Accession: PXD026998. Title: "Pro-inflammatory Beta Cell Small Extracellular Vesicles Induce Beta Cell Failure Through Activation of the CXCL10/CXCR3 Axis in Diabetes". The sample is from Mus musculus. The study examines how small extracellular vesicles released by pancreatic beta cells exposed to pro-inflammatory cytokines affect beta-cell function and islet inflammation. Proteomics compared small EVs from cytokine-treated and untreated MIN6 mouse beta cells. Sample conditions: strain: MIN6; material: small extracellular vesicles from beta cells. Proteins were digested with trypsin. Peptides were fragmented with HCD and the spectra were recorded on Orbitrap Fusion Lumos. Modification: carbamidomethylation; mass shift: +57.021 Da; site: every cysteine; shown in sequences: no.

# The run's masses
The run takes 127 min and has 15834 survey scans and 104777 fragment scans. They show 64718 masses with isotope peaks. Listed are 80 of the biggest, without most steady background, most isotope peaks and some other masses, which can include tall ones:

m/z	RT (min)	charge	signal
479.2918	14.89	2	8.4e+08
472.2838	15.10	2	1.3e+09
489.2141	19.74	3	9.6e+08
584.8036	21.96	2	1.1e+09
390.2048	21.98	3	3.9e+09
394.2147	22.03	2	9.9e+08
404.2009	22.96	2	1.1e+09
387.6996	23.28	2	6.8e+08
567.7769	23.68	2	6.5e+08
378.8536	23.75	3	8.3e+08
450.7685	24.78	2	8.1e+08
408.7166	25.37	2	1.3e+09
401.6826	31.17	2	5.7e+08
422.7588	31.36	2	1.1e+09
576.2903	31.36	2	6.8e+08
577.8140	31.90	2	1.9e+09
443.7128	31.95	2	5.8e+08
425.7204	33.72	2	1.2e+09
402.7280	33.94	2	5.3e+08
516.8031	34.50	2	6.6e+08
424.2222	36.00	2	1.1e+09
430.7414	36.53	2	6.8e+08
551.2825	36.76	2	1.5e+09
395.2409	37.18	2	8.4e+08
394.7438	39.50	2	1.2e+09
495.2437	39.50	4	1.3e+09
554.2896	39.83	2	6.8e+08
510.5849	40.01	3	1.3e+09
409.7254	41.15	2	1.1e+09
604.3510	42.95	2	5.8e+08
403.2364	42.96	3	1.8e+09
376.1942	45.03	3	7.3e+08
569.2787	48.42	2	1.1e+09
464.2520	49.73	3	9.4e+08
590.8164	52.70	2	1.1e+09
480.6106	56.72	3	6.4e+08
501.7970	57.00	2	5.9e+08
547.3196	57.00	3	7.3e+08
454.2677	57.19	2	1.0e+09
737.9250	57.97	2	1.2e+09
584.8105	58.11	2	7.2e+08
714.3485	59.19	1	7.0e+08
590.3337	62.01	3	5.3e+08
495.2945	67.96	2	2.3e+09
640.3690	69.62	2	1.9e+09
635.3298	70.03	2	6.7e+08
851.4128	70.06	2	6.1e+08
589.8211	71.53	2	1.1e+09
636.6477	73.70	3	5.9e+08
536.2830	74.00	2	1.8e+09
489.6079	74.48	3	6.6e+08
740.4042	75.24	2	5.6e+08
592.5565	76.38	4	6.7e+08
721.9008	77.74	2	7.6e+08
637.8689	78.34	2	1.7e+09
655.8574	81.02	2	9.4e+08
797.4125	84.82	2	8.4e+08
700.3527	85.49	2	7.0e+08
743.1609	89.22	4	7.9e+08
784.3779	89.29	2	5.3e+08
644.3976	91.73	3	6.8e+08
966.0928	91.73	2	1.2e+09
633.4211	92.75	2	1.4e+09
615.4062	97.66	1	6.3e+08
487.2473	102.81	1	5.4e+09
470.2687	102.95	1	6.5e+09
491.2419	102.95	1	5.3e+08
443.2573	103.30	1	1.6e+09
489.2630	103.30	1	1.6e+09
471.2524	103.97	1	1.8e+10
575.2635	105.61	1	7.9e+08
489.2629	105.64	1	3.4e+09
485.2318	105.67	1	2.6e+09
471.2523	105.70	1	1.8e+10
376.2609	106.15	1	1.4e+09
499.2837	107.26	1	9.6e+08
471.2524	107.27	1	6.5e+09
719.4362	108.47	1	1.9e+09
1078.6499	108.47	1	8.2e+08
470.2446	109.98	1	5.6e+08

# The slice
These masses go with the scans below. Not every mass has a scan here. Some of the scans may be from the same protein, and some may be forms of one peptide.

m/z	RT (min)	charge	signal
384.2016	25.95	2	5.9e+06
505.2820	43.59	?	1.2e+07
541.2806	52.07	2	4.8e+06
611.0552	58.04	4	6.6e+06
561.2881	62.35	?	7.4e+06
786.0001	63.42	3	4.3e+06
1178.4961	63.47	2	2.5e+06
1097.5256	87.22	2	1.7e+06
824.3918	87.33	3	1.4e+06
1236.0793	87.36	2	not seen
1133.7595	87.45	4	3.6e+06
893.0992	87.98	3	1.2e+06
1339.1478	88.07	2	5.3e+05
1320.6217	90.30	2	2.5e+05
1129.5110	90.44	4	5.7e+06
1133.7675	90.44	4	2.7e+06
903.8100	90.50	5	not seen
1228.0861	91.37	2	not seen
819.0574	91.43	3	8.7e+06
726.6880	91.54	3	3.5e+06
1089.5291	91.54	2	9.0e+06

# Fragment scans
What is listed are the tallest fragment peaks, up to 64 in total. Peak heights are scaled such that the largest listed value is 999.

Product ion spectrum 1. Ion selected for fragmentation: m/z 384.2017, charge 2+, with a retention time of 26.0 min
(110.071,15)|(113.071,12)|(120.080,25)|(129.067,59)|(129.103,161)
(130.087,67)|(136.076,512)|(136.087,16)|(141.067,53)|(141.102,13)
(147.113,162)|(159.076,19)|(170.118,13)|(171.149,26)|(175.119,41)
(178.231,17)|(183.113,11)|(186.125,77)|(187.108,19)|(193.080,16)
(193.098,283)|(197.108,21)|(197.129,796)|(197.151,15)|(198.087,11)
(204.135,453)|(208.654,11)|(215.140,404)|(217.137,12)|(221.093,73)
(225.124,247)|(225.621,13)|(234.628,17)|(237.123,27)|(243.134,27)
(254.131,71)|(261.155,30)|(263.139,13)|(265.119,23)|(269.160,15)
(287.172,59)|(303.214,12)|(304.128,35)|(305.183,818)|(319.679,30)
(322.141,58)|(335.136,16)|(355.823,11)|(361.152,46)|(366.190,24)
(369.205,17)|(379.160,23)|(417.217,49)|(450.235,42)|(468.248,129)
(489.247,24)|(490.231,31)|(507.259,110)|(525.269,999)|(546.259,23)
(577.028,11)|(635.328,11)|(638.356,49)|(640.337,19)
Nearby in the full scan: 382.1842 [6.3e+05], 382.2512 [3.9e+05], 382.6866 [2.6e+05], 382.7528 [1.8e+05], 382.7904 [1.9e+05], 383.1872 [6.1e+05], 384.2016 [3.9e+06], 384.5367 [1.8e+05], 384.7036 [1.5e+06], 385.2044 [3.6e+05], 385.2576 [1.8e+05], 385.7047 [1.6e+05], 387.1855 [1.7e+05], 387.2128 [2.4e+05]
What it could be:
  ELGYTGK, probability 99%
Protein: Neuroendocrine convertase 2 (Pcsk2, P21661)
Labelled peaks: 129.103: y1-H2O | 130.087: y1-NH3 | 136.076: imm(Y) | 141.067: int TG-H2O | 147.113: y1 | 159.076: int TG | 186.125: y2-H2O | 187.108: y2-NH3 | 193.098: int GY-CO | 204.135: y2 | 215.140: a2 | 221.093: int GY | 225.124: b2-H2O | 225.621: y4-H2O²⁺ | 234.628: y4²⁺ | 237.123: int YT-CO | 243.134: b2 | 254.131: y5-H2O²⁺ | 263.139: y5²⁺ | 265.119: int YT | 287.172: y3-H2O | 304.128: int GYT-H2O | 305.183: y3 | 319.679: y6²⁺ | 322.141: int GYT | 379.160: int GYTG | 450.235: y4-H2O | 468.248: y4 | 507.259: y5-H2O | 525.269: y5 | 546.259: b5-H2O | 638.356: y6

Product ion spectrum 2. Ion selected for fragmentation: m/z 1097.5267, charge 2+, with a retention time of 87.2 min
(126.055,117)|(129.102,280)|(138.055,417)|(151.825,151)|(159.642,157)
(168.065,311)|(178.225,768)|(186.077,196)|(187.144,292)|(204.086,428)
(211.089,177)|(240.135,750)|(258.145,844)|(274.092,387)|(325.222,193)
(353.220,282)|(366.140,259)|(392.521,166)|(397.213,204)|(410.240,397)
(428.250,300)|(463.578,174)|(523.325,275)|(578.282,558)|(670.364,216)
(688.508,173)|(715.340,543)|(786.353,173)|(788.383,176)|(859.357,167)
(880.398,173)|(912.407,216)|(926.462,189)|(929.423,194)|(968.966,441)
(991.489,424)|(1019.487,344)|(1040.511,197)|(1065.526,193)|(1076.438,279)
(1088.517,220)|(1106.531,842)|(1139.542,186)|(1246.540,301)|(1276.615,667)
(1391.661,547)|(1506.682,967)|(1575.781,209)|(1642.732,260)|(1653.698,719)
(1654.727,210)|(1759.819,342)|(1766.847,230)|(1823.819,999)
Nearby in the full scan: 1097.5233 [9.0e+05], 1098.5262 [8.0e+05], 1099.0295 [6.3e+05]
What it could be:
  GVTIGIM(ox)DDGIDYLHPDLAY, probability 99%
Protein: Neuroendocrine convertase 2 (Pcsk2, P21661)
Labelled peaks: 129.102: a2 | 240.135: b3-H2O | 258.145: b3 | 353.220: b4-H2O | 410.240: b5-H2O | 428.250: b5 | 523.325: b6-H2O | 578.282: y5 | 670.364: b7-H2O | 715.340: y6 | 912.407: y16²⁺ | 968.966: y17²⁺ | 991.489: y8 | 1019.487: y18²⁺ | 1065.526: parent-CH4SO²⁺ | 1088.517: b11 | 1106.531: y9 | 1276.615: y11 | 1391.661: y12 | 1506.682: y13 | 1653.698: y14 | 1759.819: y16-CH4SO | 1823.819: y16

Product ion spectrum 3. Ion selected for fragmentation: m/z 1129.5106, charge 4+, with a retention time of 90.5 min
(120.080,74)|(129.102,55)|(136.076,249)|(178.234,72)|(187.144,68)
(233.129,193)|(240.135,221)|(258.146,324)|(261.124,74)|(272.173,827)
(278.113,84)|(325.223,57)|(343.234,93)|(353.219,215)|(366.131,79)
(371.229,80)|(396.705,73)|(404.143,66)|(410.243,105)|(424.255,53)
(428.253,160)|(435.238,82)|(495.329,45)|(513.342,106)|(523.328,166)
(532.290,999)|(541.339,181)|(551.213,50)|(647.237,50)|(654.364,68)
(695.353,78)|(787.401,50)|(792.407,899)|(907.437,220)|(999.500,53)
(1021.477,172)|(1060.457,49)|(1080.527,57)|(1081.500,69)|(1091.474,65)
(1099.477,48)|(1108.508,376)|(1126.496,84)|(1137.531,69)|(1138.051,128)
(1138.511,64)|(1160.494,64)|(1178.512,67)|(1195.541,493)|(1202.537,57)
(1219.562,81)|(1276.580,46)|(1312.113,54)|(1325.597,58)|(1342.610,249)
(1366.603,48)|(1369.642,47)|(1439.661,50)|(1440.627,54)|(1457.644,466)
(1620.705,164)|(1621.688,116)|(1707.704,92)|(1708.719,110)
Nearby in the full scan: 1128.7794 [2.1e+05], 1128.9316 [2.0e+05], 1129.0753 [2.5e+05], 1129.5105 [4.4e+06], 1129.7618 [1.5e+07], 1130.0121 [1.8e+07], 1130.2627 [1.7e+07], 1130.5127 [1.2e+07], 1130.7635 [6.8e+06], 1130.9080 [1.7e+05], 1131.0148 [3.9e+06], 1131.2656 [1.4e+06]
What it could be:
  GVTIGIMDDGIDYLHPDLAYNYNADASYDFSSNDPYPYPR, probability 99%
Protein: Neuroendocrine convertase 2 (Pcsk2, P21661)
Labelled peaks: 120.080: imm(F) | 129.102: a2 | 136.076: imm(Y) | 233.129: int PY-CO | 240.135: b3-H2O | 258.146: b3 | 261.124: int PY | 272.173: y2 | 278.113: int YN | 343.234: a4 | 353.219: b4-H2O | 366.131: int SYD | 371.229: b4 | 396.705: y6²⁺ | 404.143: int SSND | 410.243: b5-H2O | 428.253: b5 | 435.238: y3 | 513.342: a6 | 523.328: b6-H2O | 532.290: y4 | 541.339: b6 | 654.364: b7-H2O | 695.353: y5 | 787.401: b8 | 792.407: y6 | 907.437: y7 | 1021.477: y8 | 1080.527: b20²⁺ | 1091.474: y9-NH3 | 1108.508: y9 | 1137.531: b21²⁺ | 1178.512: y20²⁺ | 1195.541: y10 | 1325.597: y11-NH3 | 1342.610: y11 | 1439.661: b27-NH3²⁺ | 1440.627: y12-NH3 | 1457.644: y12 | 1620.705: y13

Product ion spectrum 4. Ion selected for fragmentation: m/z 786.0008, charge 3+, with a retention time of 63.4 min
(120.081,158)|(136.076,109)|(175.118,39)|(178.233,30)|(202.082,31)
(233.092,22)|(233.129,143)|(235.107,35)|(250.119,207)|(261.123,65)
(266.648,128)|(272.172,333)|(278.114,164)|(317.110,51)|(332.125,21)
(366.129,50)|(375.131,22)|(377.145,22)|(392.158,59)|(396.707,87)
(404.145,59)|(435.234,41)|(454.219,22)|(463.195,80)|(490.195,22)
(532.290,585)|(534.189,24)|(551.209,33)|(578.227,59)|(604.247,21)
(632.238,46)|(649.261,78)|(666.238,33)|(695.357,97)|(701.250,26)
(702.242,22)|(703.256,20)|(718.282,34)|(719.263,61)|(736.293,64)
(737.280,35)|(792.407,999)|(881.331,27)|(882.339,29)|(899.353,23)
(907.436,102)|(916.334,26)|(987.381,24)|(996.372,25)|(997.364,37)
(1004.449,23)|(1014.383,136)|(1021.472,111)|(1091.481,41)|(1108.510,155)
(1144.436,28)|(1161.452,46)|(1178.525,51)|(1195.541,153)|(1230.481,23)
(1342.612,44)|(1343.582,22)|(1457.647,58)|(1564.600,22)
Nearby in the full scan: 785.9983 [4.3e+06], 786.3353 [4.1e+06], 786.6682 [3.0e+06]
Against scan 3, the neutral mass is about 2159.03 Da lighter. Recurring here: scan 3's y6, y6²⁺, y7, y8, y9, y10, y11 and y12.
What it could be:
  NYNADASYDFSSNDPYPYPR, probability 99%
Protein: Neuroendocrine convertase 2 (Pcsk2, P21661)
Labelled peaks: 120.081: imm(F) | 136.076: imm(Y) | 175.118: y1 | 202.082: int SN | 233.129: int PY-CO | 235.107: int FS | 250.119: a2 | 261.123: int PY | 266.648: y4²⁺ | 272.172: y2 | 278.114: b2 | 317.110: int SND | 366.129: int SYD | 375.131: b3-NH3 | 392.158: b3 | 396.707: y6²⁺ | 404.145: int SSND | 435.234: y3 | 454.219: y7²⁺ | 463.195: b4 | 490.195: int NDPY | 532.290: y4 | 578.227: b5 | 632.238: b6-NH3 | 649.261: b6 | 695.357: y5 | 718.282: b7-H2O | 719.263: b7-NH3 | 736.293: b7 | 792.407: y6 | 899.353: b8 | 907.436: y7 | 996.372: b9-H2O | 997.364: b9-NH3 | 1004.449: y8-NH3 | 1014.383: b9 | 1021.472: y8 | 1091.481: y9-NH3 | 1108.510: y9 | 1144.436: b10-NH3 | 1161.452: b10 | 1178.525: y10-NH3 | 1195.541: y10 | 1230.481: b11-H2O | 1342.612: y11 | 1457.647: y12 | 1564.600: b14

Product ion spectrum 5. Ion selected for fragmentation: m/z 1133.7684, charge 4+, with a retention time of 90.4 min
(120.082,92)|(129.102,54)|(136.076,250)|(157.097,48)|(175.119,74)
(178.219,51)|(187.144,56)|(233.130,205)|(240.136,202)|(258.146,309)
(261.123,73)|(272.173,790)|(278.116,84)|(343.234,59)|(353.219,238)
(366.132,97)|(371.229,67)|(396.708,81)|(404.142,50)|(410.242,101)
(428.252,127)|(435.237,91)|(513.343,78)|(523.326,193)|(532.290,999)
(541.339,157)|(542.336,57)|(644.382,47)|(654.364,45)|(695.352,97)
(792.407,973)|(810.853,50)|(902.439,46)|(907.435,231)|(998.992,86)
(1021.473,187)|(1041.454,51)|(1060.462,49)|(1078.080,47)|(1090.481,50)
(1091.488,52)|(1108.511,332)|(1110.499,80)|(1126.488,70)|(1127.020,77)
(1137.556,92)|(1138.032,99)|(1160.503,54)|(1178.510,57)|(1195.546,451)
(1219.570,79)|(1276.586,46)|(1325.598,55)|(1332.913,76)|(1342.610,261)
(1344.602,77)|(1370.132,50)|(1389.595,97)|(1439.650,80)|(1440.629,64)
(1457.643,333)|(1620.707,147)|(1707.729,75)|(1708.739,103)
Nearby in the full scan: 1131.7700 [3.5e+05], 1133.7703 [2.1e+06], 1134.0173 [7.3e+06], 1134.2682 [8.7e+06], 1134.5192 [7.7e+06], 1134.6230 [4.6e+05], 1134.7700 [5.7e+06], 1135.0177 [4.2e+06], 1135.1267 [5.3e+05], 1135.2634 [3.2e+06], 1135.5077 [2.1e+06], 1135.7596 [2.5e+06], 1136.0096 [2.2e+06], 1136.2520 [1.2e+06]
What it could be:
  GVTIGIM(ox)DDGIDYLHPDLAYNYNADASYDFSSNDPYPYPR with an M+1 precursor, probability 55%
  GVTIGIMDDGIDYLHP(ox)DLAYNYNADASYDFSSNDPYPYPR with an M+1 precursor, probability 10%
  GVTIGIM(ox)DDGIDYLHPDLAYN(deam)YNADASYDFSSNDPYPYPR, probability 10%
  GVTIGIM(ox)DDGIDYLHPDLAYNYN(deam)ADASYDFSSNDPYPYPR, probability 5%
Protein: Neuroendocrine convertase 2 (Pcsk2, P21661)
Labelled peaks (best match): 120.082: imm(F) | 129.102: a2 | 136.076: imm(Y) | 157.097: b2 | 175.119: y1 | 233.130: int PY-CO | 240.136: b3-H2O | 258.146: b3 | 261.123: int PY | 272.173: y2 | 278.116: int YN | 343.234: a4 | 353.219: b4-H2O | 366.132: int SYD | 371.229: b4 | 396.708: y6²⁺ | 404.142: int SSND | 410.242: b5-H2O | 428.252: b5 | 435.237: y3 | 513.343: a6 | 523.326: b6-H2O | 532.290: y4 | 541.339: b6 | 695.352: y5 | 792.407: y6 | 810.853: y13²⁺ | 907.435: y7 | 1021.473: y8 | 1090.481: y9-H2O | 1091.488: y9-NH3 | 1108.511: y9 | 1178.510: y20²⁺ | 1195.546: y10 | 1325.598: y11-NH3 | 1342.610: y11 | 1439.650: y12-H2O | 1440.629: y12-NH3 | 1457.643: y12 | 1620.707: y13 | 1707.729: y14 | 1708.739: y14 iso1

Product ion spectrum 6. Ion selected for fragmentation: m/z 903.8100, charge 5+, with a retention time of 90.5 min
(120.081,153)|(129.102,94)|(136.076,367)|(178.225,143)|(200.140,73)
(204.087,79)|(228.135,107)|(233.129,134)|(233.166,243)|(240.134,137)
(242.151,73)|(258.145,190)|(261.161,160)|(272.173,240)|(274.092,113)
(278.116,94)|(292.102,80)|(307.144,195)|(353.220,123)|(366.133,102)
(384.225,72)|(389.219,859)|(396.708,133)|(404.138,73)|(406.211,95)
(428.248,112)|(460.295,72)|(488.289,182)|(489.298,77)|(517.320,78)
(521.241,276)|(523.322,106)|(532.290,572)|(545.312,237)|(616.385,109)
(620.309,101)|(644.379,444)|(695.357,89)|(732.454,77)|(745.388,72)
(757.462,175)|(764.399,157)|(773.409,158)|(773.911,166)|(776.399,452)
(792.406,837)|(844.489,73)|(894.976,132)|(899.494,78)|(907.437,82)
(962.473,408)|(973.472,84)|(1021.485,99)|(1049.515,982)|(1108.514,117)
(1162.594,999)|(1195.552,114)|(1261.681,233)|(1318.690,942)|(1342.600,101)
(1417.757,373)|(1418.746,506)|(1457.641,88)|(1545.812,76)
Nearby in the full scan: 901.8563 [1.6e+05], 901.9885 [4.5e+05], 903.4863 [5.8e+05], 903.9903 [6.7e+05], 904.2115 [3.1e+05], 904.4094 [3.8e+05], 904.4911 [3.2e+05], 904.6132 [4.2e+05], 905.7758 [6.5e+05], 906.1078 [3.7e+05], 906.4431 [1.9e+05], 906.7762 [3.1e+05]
The same neutral mass as scan 3, in a different charge state and at about the same time. Shared peaks include scan 3's y6, y6²⁺, y7, y8, y9, y10, y11 and y12.
What it could be:
  GVTIGIMDDGIDYLHPDLAYNYNADASYDFSSNDPYPYPR, probability 90%
Protein: Neuroendocrine convertase 2 (Pcsk2, P21661)
Labelled peaks: 120.081: imm(F) | 129.102: a2 | 136.076: imm(Y) | 240.134: b3-H2O | 258.145: b3 | 272.173: y2 | 353.220: b4-H2O | 366.133: int SYD | 396.708: y6²⁺ | 428.248: b5 | 523.322: b6-H2O | 532.290: y4 | 695.357: y5 | 792.406: y6 | 907.437: y7 | 1021.485: y8 | 1108.514: y9 | 1195.552: y10 | 1342.600: y11 | 1457.641: y12
Looks chimeric with: FIQVGVISWGVVDVCK [z=2] - 261.161: b2 | 307.144: y2 | 389.219: b3 | 406.211: y3 | 488.289: b4 | 521.241: y4 | 545.312: b5 | 620.309: y5 | 644.379: b6 | 757.462: b7 | 776.399: y7 | 1049.515: y9 | 1162.594: y10 | 1318.690: y12 | 1417.757: y13 | 1545.812: y14

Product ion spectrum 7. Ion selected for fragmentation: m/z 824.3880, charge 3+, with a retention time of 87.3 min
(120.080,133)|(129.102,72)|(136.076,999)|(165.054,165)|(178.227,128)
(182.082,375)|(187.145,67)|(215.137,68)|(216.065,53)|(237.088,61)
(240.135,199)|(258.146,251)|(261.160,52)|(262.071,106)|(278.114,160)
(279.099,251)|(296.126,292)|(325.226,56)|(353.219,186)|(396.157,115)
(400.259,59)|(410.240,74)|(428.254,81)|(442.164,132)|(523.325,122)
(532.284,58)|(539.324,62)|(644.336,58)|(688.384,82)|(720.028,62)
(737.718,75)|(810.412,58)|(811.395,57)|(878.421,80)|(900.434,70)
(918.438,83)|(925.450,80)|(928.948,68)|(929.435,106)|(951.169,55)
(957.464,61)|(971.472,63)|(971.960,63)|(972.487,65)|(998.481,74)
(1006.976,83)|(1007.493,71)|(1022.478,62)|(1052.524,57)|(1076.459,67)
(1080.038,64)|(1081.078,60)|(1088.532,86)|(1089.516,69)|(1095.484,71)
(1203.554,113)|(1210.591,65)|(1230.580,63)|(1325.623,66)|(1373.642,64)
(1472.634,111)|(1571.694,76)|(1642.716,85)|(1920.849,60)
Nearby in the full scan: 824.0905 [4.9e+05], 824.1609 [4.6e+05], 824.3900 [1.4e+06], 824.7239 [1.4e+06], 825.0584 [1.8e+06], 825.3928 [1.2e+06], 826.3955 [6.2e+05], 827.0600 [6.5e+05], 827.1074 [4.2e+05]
Relative to scan 2, the neutral mass is about 277.10 Da heavier. Shared peaks include scan 2's b3, b5 and b11.
What it could be:
  GVTIGIM(ox)DDGIDYLHPDLAYNY, probability 90%
Protein: Neuroendocrine convertase 2 (Pcsk2, P21661)
Labelled peaks: 129.102: a2 | 136.076: imm(Y) | 182.082: y1 | 240.135: b3-H2O | 258.146: b3 | 278.114: y2-H2O | 279.099: y2-NH3 | 296.126: y2 | 353.219: b4-H2O | 400.259: a5 | 410.240: b5-H2O | 428.254: b5 | 442.164: y3-NH3 | 523.325: b6-H2O | 688.384: b7 | 918.438: b9 | 971.472: b18²⁺ | 1006.976: b19²⁺ | 1088.532: b11 | 1203.554: b12

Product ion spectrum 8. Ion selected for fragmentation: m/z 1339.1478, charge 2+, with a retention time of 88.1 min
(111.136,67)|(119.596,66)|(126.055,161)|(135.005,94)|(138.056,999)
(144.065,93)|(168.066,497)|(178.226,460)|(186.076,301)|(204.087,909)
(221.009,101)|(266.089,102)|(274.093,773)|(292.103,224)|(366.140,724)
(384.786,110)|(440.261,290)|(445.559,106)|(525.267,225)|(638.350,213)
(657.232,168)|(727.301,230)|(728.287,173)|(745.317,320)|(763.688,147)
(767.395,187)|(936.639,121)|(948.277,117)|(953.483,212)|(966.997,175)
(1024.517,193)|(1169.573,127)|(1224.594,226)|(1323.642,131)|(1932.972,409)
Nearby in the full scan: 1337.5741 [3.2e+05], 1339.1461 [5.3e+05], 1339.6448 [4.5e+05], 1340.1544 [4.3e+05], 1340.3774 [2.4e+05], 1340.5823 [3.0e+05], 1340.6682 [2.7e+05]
What it could be:
  NTGQADGTPGLDLNVAEAWELGYTGK, probability 90%
Protein: Neuroendocrine convertase 2 (Pcsk2, P21661)
Labelled peaks: 525.267: y5 | 638.350: y6 | 727.301: b8-H2O | 728.287: b8-NH3 | 745.317: b8 | 767.395: y7 | 953.483: y8 | 966.997: y18²⁺ | 1024.517: y9 | 1224.594: y11 | 1323.642: y12 | 1932.972: y18

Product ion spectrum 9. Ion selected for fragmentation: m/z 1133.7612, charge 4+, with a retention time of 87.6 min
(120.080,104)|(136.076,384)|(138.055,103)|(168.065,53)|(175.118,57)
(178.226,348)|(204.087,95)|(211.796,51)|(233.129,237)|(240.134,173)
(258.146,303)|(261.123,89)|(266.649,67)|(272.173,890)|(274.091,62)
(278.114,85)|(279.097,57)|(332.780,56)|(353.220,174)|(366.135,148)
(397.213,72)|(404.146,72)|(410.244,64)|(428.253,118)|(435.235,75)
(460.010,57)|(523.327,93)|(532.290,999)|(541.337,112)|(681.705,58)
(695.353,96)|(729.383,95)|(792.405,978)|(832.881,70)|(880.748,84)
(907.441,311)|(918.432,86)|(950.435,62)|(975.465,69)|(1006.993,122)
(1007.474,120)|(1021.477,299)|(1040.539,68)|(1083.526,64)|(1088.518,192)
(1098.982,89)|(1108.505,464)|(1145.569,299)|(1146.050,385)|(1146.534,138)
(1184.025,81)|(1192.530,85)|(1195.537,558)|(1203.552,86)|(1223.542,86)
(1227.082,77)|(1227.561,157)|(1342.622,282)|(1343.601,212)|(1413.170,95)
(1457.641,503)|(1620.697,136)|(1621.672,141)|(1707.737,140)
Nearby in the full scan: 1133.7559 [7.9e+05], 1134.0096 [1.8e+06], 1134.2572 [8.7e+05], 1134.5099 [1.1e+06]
What it could be:
  GVTIGIM(ox)DDGIDYLHPDLAYNYNADASYDFSSNDPYPYPR with an M+1 precursor, probability 90%
Protein: Neuroendocrine convertase 2 (Pcsk2, P21661)
Labelled peaks: 120.080: imm(F) | 136.076: imm(Y) | 175.118: y1 | 233.129: int PY-CO | 240.134: b3-H2O | 258.146: b3 | 261.123: int PY | 266.649: y4²⁺ | 272.173: y2 | 278.114: int YN | 279.097: int DY | 353.220: b4-H2O | 397.213: int PDLA | 410.244: b5-H2O | 428.253: b5 | 435.235: y3 | 523.327: b6-H2O | 532.290: y4 | 541.337: b6 | 695.353: y5 | 792.405: y6 | 907.441: y7 | 918.432: b9 | 1006.993: b19²⁺ | 1021.477: y8 | 1088.518: b11 | 1108.505: y9 | 1195.537: y10 | 1203.552: b12 | 1227.082: b22²⁺ | 1342.622: y11 | 1457.641: y12 | 1620.697: y13 | 1707.737: y14

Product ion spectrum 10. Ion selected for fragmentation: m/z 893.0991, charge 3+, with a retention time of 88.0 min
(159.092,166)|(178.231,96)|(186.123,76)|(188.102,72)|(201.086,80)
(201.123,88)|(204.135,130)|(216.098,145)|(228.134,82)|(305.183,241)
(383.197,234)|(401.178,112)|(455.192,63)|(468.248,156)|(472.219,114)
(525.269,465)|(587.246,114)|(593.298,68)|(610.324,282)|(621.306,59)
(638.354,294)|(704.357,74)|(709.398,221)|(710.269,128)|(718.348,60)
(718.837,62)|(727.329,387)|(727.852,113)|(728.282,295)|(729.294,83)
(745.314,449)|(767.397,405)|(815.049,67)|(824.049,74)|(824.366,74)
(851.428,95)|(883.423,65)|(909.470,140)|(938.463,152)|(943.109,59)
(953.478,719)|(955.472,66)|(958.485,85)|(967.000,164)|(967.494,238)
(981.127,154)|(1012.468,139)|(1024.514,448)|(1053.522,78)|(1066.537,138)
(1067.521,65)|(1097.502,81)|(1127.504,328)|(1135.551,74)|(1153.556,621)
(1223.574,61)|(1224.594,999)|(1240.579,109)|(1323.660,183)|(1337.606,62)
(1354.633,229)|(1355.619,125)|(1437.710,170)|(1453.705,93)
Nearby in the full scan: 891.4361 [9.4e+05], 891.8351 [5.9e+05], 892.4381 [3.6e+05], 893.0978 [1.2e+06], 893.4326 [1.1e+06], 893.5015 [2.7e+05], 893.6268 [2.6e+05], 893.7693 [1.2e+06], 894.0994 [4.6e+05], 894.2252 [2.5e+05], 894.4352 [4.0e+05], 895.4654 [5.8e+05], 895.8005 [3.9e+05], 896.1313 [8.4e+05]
The same neutral mass as scan 8, in a different charge state and at about the same time. Recurring here: that scan's y5, y6, y7, y8, y9, y11, y12 and y18²⁺.
What it could be:
  NTGQADGTPGLDLNVAEAWELGYTGK, probability 99%
Protein: Neuroendocrine convertase 2 (Pcsk2, P21661)
Labelled peaks: 159.092: imm(W) | 186.123: y2-H2O | 188.102: a2 | 201.086: int AE | 204.135: y2 | 216.098: b2 | 228.134: int LN | 305.183: y3 | 383.197: int PGLD | 401.178: b4 | 455.192: b5-NH3 | 468.248: y4 | 472.219: b5 | 525.269: y5 | 587.246: b6 | 610.324: int PGLDLN | 638.354: y6 | 728.282: b8-NH3 | 745.314: b8 | 767.397: y7 | 824.366: b9-H2O | 909.470: y17-H2O²⁺ | 953.478: y8 | 958.485: y18-NH3²⁺ | 967.000: y18²⁺ | 967.494: y18²⁺ iso1 | 1012.468: b11 | 1024.514: y9 | 1127.504: b12 | 1135.551: y10-H2O | 1153.556: y10 | 1223.574: b13-NH3 | 1224.594: y11 | 1240.579: b13 | 1323.660: y12 | 1337.606: b14-NH3 | 1354.633: b14 | 1437.710: y13 | 1453.705: b15

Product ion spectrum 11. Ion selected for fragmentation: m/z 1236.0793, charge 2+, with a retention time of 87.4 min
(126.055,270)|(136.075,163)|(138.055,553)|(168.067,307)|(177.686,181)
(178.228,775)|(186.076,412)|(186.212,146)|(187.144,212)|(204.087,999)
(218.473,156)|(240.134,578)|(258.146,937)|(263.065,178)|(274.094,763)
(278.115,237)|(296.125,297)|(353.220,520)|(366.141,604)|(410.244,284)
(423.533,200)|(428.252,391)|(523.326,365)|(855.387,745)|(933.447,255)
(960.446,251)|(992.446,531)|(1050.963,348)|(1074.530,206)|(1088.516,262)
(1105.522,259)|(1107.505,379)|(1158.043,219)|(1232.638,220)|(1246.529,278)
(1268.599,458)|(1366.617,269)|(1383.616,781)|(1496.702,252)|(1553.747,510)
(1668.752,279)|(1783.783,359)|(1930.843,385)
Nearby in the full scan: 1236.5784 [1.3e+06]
Same neutral mass as scan 7, at another charge and at about the same time. Shared peaks include scan 7's b3, b5, b11 and y2.
What it could be:
  GVTIGIM(ox)DDGIDYLHPDLAYNY, probability 99%
Protein: Neuroendocrine convertase 2 (Pcsk2, P21661)
Labelled peaks: 136.075: imm(Y) | 240.134: b3-H2O | 258.146: b3 | 278.115: y2-H2O | 296.125: y2 | 353.220: b4-H2O | 410.244: b5-H2O | 428.252: b5 | 523.326: b6-H2O | 855.387: y7 | 992.446: y8 | 1050.963: y18²⁺ | 1088.516: b11 | 1105.522: y9 | 1107.505: y19²⁺ | 1158.043: y20²⁺ | 1268.599: y10 | 1366.617: b13 | 1383.616: y11 | 1496.702: y12 | 1553.747: y13 | 1668.752: y14 | 1783.783: y15 | 1930.843: y16

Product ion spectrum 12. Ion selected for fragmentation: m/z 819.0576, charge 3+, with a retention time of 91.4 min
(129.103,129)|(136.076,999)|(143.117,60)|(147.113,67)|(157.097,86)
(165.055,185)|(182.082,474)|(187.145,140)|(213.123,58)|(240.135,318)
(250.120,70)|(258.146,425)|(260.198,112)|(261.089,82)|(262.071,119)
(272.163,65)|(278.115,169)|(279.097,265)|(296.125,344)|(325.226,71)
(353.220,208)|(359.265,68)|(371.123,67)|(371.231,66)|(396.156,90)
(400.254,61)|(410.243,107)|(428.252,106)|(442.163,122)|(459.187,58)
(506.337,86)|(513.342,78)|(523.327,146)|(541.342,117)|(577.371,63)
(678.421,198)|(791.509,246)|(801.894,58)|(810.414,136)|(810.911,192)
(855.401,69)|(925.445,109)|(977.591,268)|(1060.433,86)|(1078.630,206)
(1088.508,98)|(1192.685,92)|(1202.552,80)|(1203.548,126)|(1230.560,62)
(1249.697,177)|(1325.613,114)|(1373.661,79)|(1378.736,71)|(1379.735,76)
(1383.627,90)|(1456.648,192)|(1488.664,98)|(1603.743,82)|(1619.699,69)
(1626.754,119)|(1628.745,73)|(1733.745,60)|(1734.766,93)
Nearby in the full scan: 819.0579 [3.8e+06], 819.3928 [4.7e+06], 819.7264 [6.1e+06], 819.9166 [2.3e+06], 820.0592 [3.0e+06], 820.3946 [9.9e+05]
Relative to scan 7, the neutral mass is about 15.99 Da lighter. Shared peaks include scan 7's b3, b5, y1 and y2.
What it could be:
  GVTIGIMDDGIDYLHPDLAYNY, probability 90%
Protein: Neuroendocrine convertase 2 (Pcsk2, P21661)
Labelled peaks: 129.103: a2 | 136.076: imm(Y) | 157.097: b2 | 182.082: y1 | 240.135: b3-H2O | 258.146: b3 | 272.163: int TIG | 278.115: y2-H2O | 279.097: y2-NH3 | 296.125: y2 | 353.220: b4-H2O | 371.231: b4 | 400.254: a5 | 410.243: b5-H2O | 428.252: b5 | 442.163: y3-NH3 | 459.187: y3 | 513.342: a6 | 523.327: b6-H2O | 541.342: b6 | 1088.508: y9-NH3 | 1383.627: y11

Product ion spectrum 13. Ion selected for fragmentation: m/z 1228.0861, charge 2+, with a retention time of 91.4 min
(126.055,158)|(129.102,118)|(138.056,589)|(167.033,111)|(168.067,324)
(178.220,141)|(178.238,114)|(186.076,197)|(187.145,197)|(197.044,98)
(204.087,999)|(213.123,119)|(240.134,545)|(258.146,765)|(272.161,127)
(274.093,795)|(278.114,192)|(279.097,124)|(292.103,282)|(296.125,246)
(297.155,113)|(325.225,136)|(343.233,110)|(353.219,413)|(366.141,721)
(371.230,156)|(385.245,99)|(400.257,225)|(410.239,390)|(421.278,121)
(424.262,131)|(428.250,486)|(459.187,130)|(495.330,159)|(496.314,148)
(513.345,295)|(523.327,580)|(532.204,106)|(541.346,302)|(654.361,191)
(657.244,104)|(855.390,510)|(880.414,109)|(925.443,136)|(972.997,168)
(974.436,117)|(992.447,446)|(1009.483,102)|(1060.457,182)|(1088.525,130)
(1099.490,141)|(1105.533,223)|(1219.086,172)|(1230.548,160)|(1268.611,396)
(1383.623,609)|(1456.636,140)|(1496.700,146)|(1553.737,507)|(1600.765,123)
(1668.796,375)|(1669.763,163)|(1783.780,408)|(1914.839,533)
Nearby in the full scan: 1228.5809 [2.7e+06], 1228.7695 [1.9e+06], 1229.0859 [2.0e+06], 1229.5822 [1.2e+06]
The same neutral mass as scan 12, in a different charge state and at about the same time. Shared peaks include that scan's b3, b4, b5, y2, y3 and y11.
What it could be:
  GVTIGIMDDGIDYLHPDLAYNY, probability 99%
Protein: Neuroendocrine convertase 2 (Pcsk2, P21661)
Labelled peaks: 129.102: a2 | 240.134: b3-H2O | 258.146: b3 | 272.161: int TIG | 278.114: y2-H2O | 279.097: y2-NH3 | 296.125: y2 | 343.233: a4 | 353.219: b4-H2O | 371.230: b4 | 385.245: int TIGI | 400.257: a5 | 410.239: b5-H2O | 428.250: b5 | 459.187: y3 | 523.327: b6-H2O | 654.361: b7-H2O | 855.390: y7 | 974.436: y8-H2O | 992.447: y8 | 1105.533: y9 | 1219.086: parent-H2O²⁺ | 1268.611: y10 | 1383.623: y11 | 1496.700: y12 | 1553.737: y13 | 1600.765: b15 | 1783.780: y15 | 1914.839: y16

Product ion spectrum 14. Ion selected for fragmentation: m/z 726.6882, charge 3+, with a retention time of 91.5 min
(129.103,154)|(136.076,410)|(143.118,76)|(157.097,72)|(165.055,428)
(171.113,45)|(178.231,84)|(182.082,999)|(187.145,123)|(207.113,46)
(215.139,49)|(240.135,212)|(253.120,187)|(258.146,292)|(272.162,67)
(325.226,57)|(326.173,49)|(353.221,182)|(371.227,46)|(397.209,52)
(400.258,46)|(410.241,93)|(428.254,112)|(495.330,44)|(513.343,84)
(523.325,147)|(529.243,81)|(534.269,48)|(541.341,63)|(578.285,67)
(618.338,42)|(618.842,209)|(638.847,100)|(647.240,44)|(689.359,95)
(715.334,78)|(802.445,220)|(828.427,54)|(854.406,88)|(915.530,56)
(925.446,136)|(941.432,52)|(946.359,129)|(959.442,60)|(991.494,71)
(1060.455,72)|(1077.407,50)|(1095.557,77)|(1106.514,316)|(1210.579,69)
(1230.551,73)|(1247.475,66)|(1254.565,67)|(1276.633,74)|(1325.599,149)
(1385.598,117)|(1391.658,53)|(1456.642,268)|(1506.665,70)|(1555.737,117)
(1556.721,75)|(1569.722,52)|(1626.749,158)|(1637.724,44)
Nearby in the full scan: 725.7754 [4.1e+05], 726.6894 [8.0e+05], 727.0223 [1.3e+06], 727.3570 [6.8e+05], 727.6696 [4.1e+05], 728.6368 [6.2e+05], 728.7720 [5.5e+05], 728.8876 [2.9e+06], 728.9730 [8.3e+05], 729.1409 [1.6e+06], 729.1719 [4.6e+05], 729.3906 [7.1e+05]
Relative to scan 2, the neutral mass is about 16.00 Da lighter. Shared peaks include that scan's b5, y5, y6, y8, y9, y11, y12 and y13. Moved by the same mass: scan 2's y14 to 1637.724.
What it could be:
  GVTIGIMDDGIDYLHPDLAY, probability 99%
Protein: Neuroendocrine convertase 2 (Pcsk2, P21661)
Labelled peaks: 129.103: a2 | 136.076: imm(Y) | 143.118: int IG-CO | 157.097: b2 | 171.113: int IG | 182.082: y1 | 187.145: int TI-CO | 215.139: int TI | 240.135: b3-H2O | 253.120: y2 | 258.146: b3 | 272.162: int TIG | 326.173: int PDL | 353.221: b4-H2O | 371.227: b4 | 397.209: int PDLA | 400.258: a5 | 410.241: b5-H2O | 428.254: b5 | 513.343: a6 | 523.325: b6-H2O | 529.243: int DYLH | 541.341: b6 | 578.285: y5 | 715.334: y6 | 828.427: y7 | 941.432: b10-H2O | 959.442: b10 | 991.494: y8 | 1106.514: y9 | 1276.633: y11 | 1391.658: y12 | 1506.665: y13 | 1637.724: y14

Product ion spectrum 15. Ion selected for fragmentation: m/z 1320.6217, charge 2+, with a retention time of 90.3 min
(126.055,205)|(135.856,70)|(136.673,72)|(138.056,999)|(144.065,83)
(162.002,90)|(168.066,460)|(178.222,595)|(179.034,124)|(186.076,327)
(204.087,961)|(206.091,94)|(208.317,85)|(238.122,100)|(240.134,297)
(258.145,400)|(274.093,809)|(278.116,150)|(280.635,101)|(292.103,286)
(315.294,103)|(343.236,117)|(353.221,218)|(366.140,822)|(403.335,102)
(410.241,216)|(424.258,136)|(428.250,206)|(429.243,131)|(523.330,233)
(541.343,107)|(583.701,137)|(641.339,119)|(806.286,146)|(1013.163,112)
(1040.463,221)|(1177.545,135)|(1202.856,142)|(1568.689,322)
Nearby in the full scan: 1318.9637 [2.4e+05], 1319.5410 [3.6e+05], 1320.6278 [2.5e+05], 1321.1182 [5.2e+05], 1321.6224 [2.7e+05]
Compared with scan 13, this peptide measures about 185.07 Da heavier. Shared peaks include scan 13's b3 and b5. Moved by the same mass: scan 13's y7 to 1040.463 (y9 here), y8 to 1177.545 (y10 here), y11 to 1568.689 (y13 here).
What it could be:
  GVTIGIMDDGIDYLHPDLAYNYNA, probability 90%
Protein: Neuroendocrine convertase 2 (Pcsk2, P21661)
Labelled peaks: 240.134: b3-H2O | 258.145: b3 | 353.221: b4-H2O | 410.241: b5-H2O | 428.250: b5 | 523.330: b6-H2O | 541.343: b6 | 1040.463: y9 | 1177.545: y10 | 1568.689: y13

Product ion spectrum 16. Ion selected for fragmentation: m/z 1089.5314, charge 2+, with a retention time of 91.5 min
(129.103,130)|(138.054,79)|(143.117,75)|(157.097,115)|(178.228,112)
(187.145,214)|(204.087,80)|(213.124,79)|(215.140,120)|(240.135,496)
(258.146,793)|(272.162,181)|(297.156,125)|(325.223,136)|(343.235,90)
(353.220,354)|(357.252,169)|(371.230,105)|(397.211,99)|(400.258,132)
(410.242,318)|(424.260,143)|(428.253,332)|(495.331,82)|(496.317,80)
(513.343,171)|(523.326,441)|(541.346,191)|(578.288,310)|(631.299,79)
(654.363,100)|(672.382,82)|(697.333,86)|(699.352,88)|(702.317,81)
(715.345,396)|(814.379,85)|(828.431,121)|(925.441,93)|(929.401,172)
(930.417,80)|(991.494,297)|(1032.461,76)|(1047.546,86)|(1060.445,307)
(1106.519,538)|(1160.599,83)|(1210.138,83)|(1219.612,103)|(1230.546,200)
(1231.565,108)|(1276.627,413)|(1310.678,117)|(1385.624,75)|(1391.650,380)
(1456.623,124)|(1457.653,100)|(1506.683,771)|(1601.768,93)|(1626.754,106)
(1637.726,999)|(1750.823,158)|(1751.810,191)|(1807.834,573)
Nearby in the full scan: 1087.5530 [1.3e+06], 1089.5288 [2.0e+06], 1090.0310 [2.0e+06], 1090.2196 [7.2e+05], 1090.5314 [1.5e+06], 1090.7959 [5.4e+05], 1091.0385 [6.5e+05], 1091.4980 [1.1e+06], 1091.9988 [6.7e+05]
The same neutral mass as scan 14, at another charge and at about the same time. Shared peaks include scan 14's y6, y7, y8, y9, y11, y12, y13 and y14.
What it could be:
  GVTIGIMDDGIDYLHPDLAY, probability 99%
Protein: Neuroendocrine convertase 2 (Pcsk2, P21661)
Labelled peaks: 129.103: a2 | 157.097: b2 | 187.145: int TI-CO | 215.140: int TI | 240.135: b3-H2O | 258.146: b3 | 272.162: int TIG | 343.235: a4 | 353.220: b4-H2O | 371.230: b4 | 397.211: int PDLA | 400.258: a5 | 410.242: b5-H2O | 428.253: b5 | 513.343: a6 | 523.326: b6-H2O | 541.346: b6 | 578.288: y5 | 654.363: b7-H2O | 672.382: b7 | 697.333: y6-H2O | 715.345: y6 | 828.431: y7 | 991.494: y8 | 1106.519: y9 | 1219.612: y10 | 1276.627: y11 | 1391.650: y12 | 1506.683: y13 | 1637.726: y14 | 1750.823: y15 | 1807.834: y16

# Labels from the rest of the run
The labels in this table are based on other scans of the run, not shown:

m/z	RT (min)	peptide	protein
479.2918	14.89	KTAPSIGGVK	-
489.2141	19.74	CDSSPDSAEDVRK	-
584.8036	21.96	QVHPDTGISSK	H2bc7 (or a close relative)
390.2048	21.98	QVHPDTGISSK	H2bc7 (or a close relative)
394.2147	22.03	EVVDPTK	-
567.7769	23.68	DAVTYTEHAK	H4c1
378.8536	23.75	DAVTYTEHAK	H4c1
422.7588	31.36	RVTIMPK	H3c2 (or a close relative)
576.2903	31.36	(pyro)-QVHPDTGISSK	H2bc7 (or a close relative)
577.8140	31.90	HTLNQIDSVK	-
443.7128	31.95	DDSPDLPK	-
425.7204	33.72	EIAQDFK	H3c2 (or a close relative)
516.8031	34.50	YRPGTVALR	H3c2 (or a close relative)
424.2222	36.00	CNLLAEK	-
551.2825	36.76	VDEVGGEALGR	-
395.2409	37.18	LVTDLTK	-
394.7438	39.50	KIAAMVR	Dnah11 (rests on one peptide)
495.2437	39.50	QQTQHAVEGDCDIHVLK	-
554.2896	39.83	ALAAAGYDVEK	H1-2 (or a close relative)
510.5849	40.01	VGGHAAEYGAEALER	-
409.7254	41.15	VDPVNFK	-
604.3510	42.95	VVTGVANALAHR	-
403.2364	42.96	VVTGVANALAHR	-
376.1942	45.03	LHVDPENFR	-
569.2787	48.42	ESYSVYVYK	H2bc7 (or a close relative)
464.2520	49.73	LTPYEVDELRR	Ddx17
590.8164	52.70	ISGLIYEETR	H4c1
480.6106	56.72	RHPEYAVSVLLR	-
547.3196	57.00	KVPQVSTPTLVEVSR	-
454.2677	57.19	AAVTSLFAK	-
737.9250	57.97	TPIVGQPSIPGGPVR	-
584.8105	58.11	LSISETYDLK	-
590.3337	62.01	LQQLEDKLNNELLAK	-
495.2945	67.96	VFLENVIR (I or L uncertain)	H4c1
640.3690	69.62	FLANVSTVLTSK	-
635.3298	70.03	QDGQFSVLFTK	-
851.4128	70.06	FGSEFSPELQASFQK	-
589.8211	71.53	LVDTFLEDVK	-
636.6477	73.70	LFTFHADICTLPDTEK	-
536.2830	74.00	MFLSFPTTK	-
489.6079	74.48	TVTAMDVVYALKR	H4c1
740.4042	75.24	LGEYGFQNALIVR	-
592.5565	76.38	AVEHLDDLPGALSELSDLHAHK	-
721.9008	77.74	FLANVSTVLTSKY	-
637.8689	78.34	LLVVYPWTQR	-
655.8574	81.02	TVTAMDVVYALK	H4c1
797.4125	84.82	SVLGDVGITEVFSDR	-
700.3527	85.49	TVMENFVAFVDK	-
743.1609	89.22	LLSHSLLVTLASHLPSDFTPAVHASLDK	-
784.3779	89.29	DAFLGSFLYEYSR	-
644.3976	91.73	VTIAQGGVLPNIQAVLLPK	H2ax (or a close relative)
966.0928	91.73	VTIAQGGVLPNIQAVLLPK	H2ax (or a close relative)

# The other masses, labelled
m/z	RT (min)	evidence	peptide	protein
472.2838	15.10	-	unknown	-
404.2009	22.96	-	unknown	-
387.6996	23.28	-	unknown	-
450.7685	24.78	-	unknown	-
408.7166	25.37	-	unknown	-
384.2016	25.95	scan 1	ELGYTGK	Pcsk2
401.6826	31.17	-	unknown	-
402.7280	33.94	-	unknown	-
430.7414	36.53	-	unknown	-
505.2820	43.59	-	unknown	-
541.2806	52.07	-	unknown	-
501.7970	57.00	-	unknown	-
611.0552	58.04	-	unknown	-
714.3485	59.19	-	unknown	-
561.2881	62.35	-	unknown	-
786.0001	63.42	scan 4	NYNADASYDFSSNDPYPYPR	Pcsk2
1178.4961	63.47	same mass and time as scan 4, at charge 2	NYNADASYDFSSNDPYPYPR	Pcsk2
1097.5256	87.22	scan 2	GVTIGIM(ox)DDGIDYLHPDLAY	Pcsk2
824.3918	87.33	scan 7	GVTIGIM(ox)DDGIDYLHPDLAYNY	Pcsk2
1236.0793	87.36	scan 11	GVTIGIM(ox)DDGIDYLHPDLAYNY	Pcsk2
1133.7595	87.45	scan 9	GVTIGIM(ox)DDGIDYLHPDLAYNYNADASYDFSSNDPYPYPR with an M+1 precursor	Pcsk2
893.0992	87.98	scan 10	NTGQADGTPGLDLNVAEAWELGYTGK	Pcsk2
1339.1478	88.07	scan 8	NTGQADGTPGLDLNVAEAWELGYTGK	Pcsk2
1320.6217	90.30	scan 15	GVTIGIMDDGIDYLHPDLAYNYNA	Pcsk2
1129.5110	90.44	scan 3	GVTIGIMDDGIDYLHPDLAYNYNADASYDFSSNDPYPYPR	Pcsk2
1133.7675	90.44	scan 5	GVTIGIM(ox)DDGIDYLHPDLAYNYNADASYDFSSNDPYPYPR with an M+1 precursor (modification uncertain)	Pcsk2
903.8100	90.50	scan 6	GVTIGIMDDGIDYLHPDLAYNYNADASYDFSSNDPYPYPR	Pcsk2
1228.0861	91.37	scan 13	GVTIGIMDDGIDYLHPDLAYNY	Pcsk2
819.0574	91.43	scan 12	GVTIGIMDDGIDYLHPDLAYNY	Pcsk2
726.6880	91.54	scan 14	GVTIGIMDDGIDYLHPDLAY	Pcsk2
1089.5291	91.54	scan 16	GVTIGIMDDGIDYLHPDLAY	Pcsk2
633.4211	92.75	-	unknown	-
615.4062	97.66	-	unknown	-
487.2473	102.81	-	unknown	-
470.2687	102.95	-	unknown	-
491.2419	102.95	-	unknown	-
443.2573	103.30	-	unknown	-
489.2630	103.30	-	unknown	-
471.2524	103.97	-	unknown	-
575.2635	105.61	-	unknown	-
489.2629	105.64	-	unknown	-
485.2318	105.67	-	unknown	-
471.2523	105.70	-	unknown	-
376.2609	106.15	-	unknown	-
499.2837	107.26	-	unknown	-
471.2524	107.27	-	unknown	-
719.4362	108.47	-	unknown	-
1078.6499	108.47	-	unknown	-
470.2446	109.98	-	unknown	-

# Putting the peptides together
- Scans 1, 2, 3, 4, 5, 6, 7, 8, 9, 10, 11, 12, 13, 14, 15 and 16: 7 peptides of Neuroendocrine convertase 2 (Pcsk2, P21661). These scans cover residues 133-198 of its 637 residues.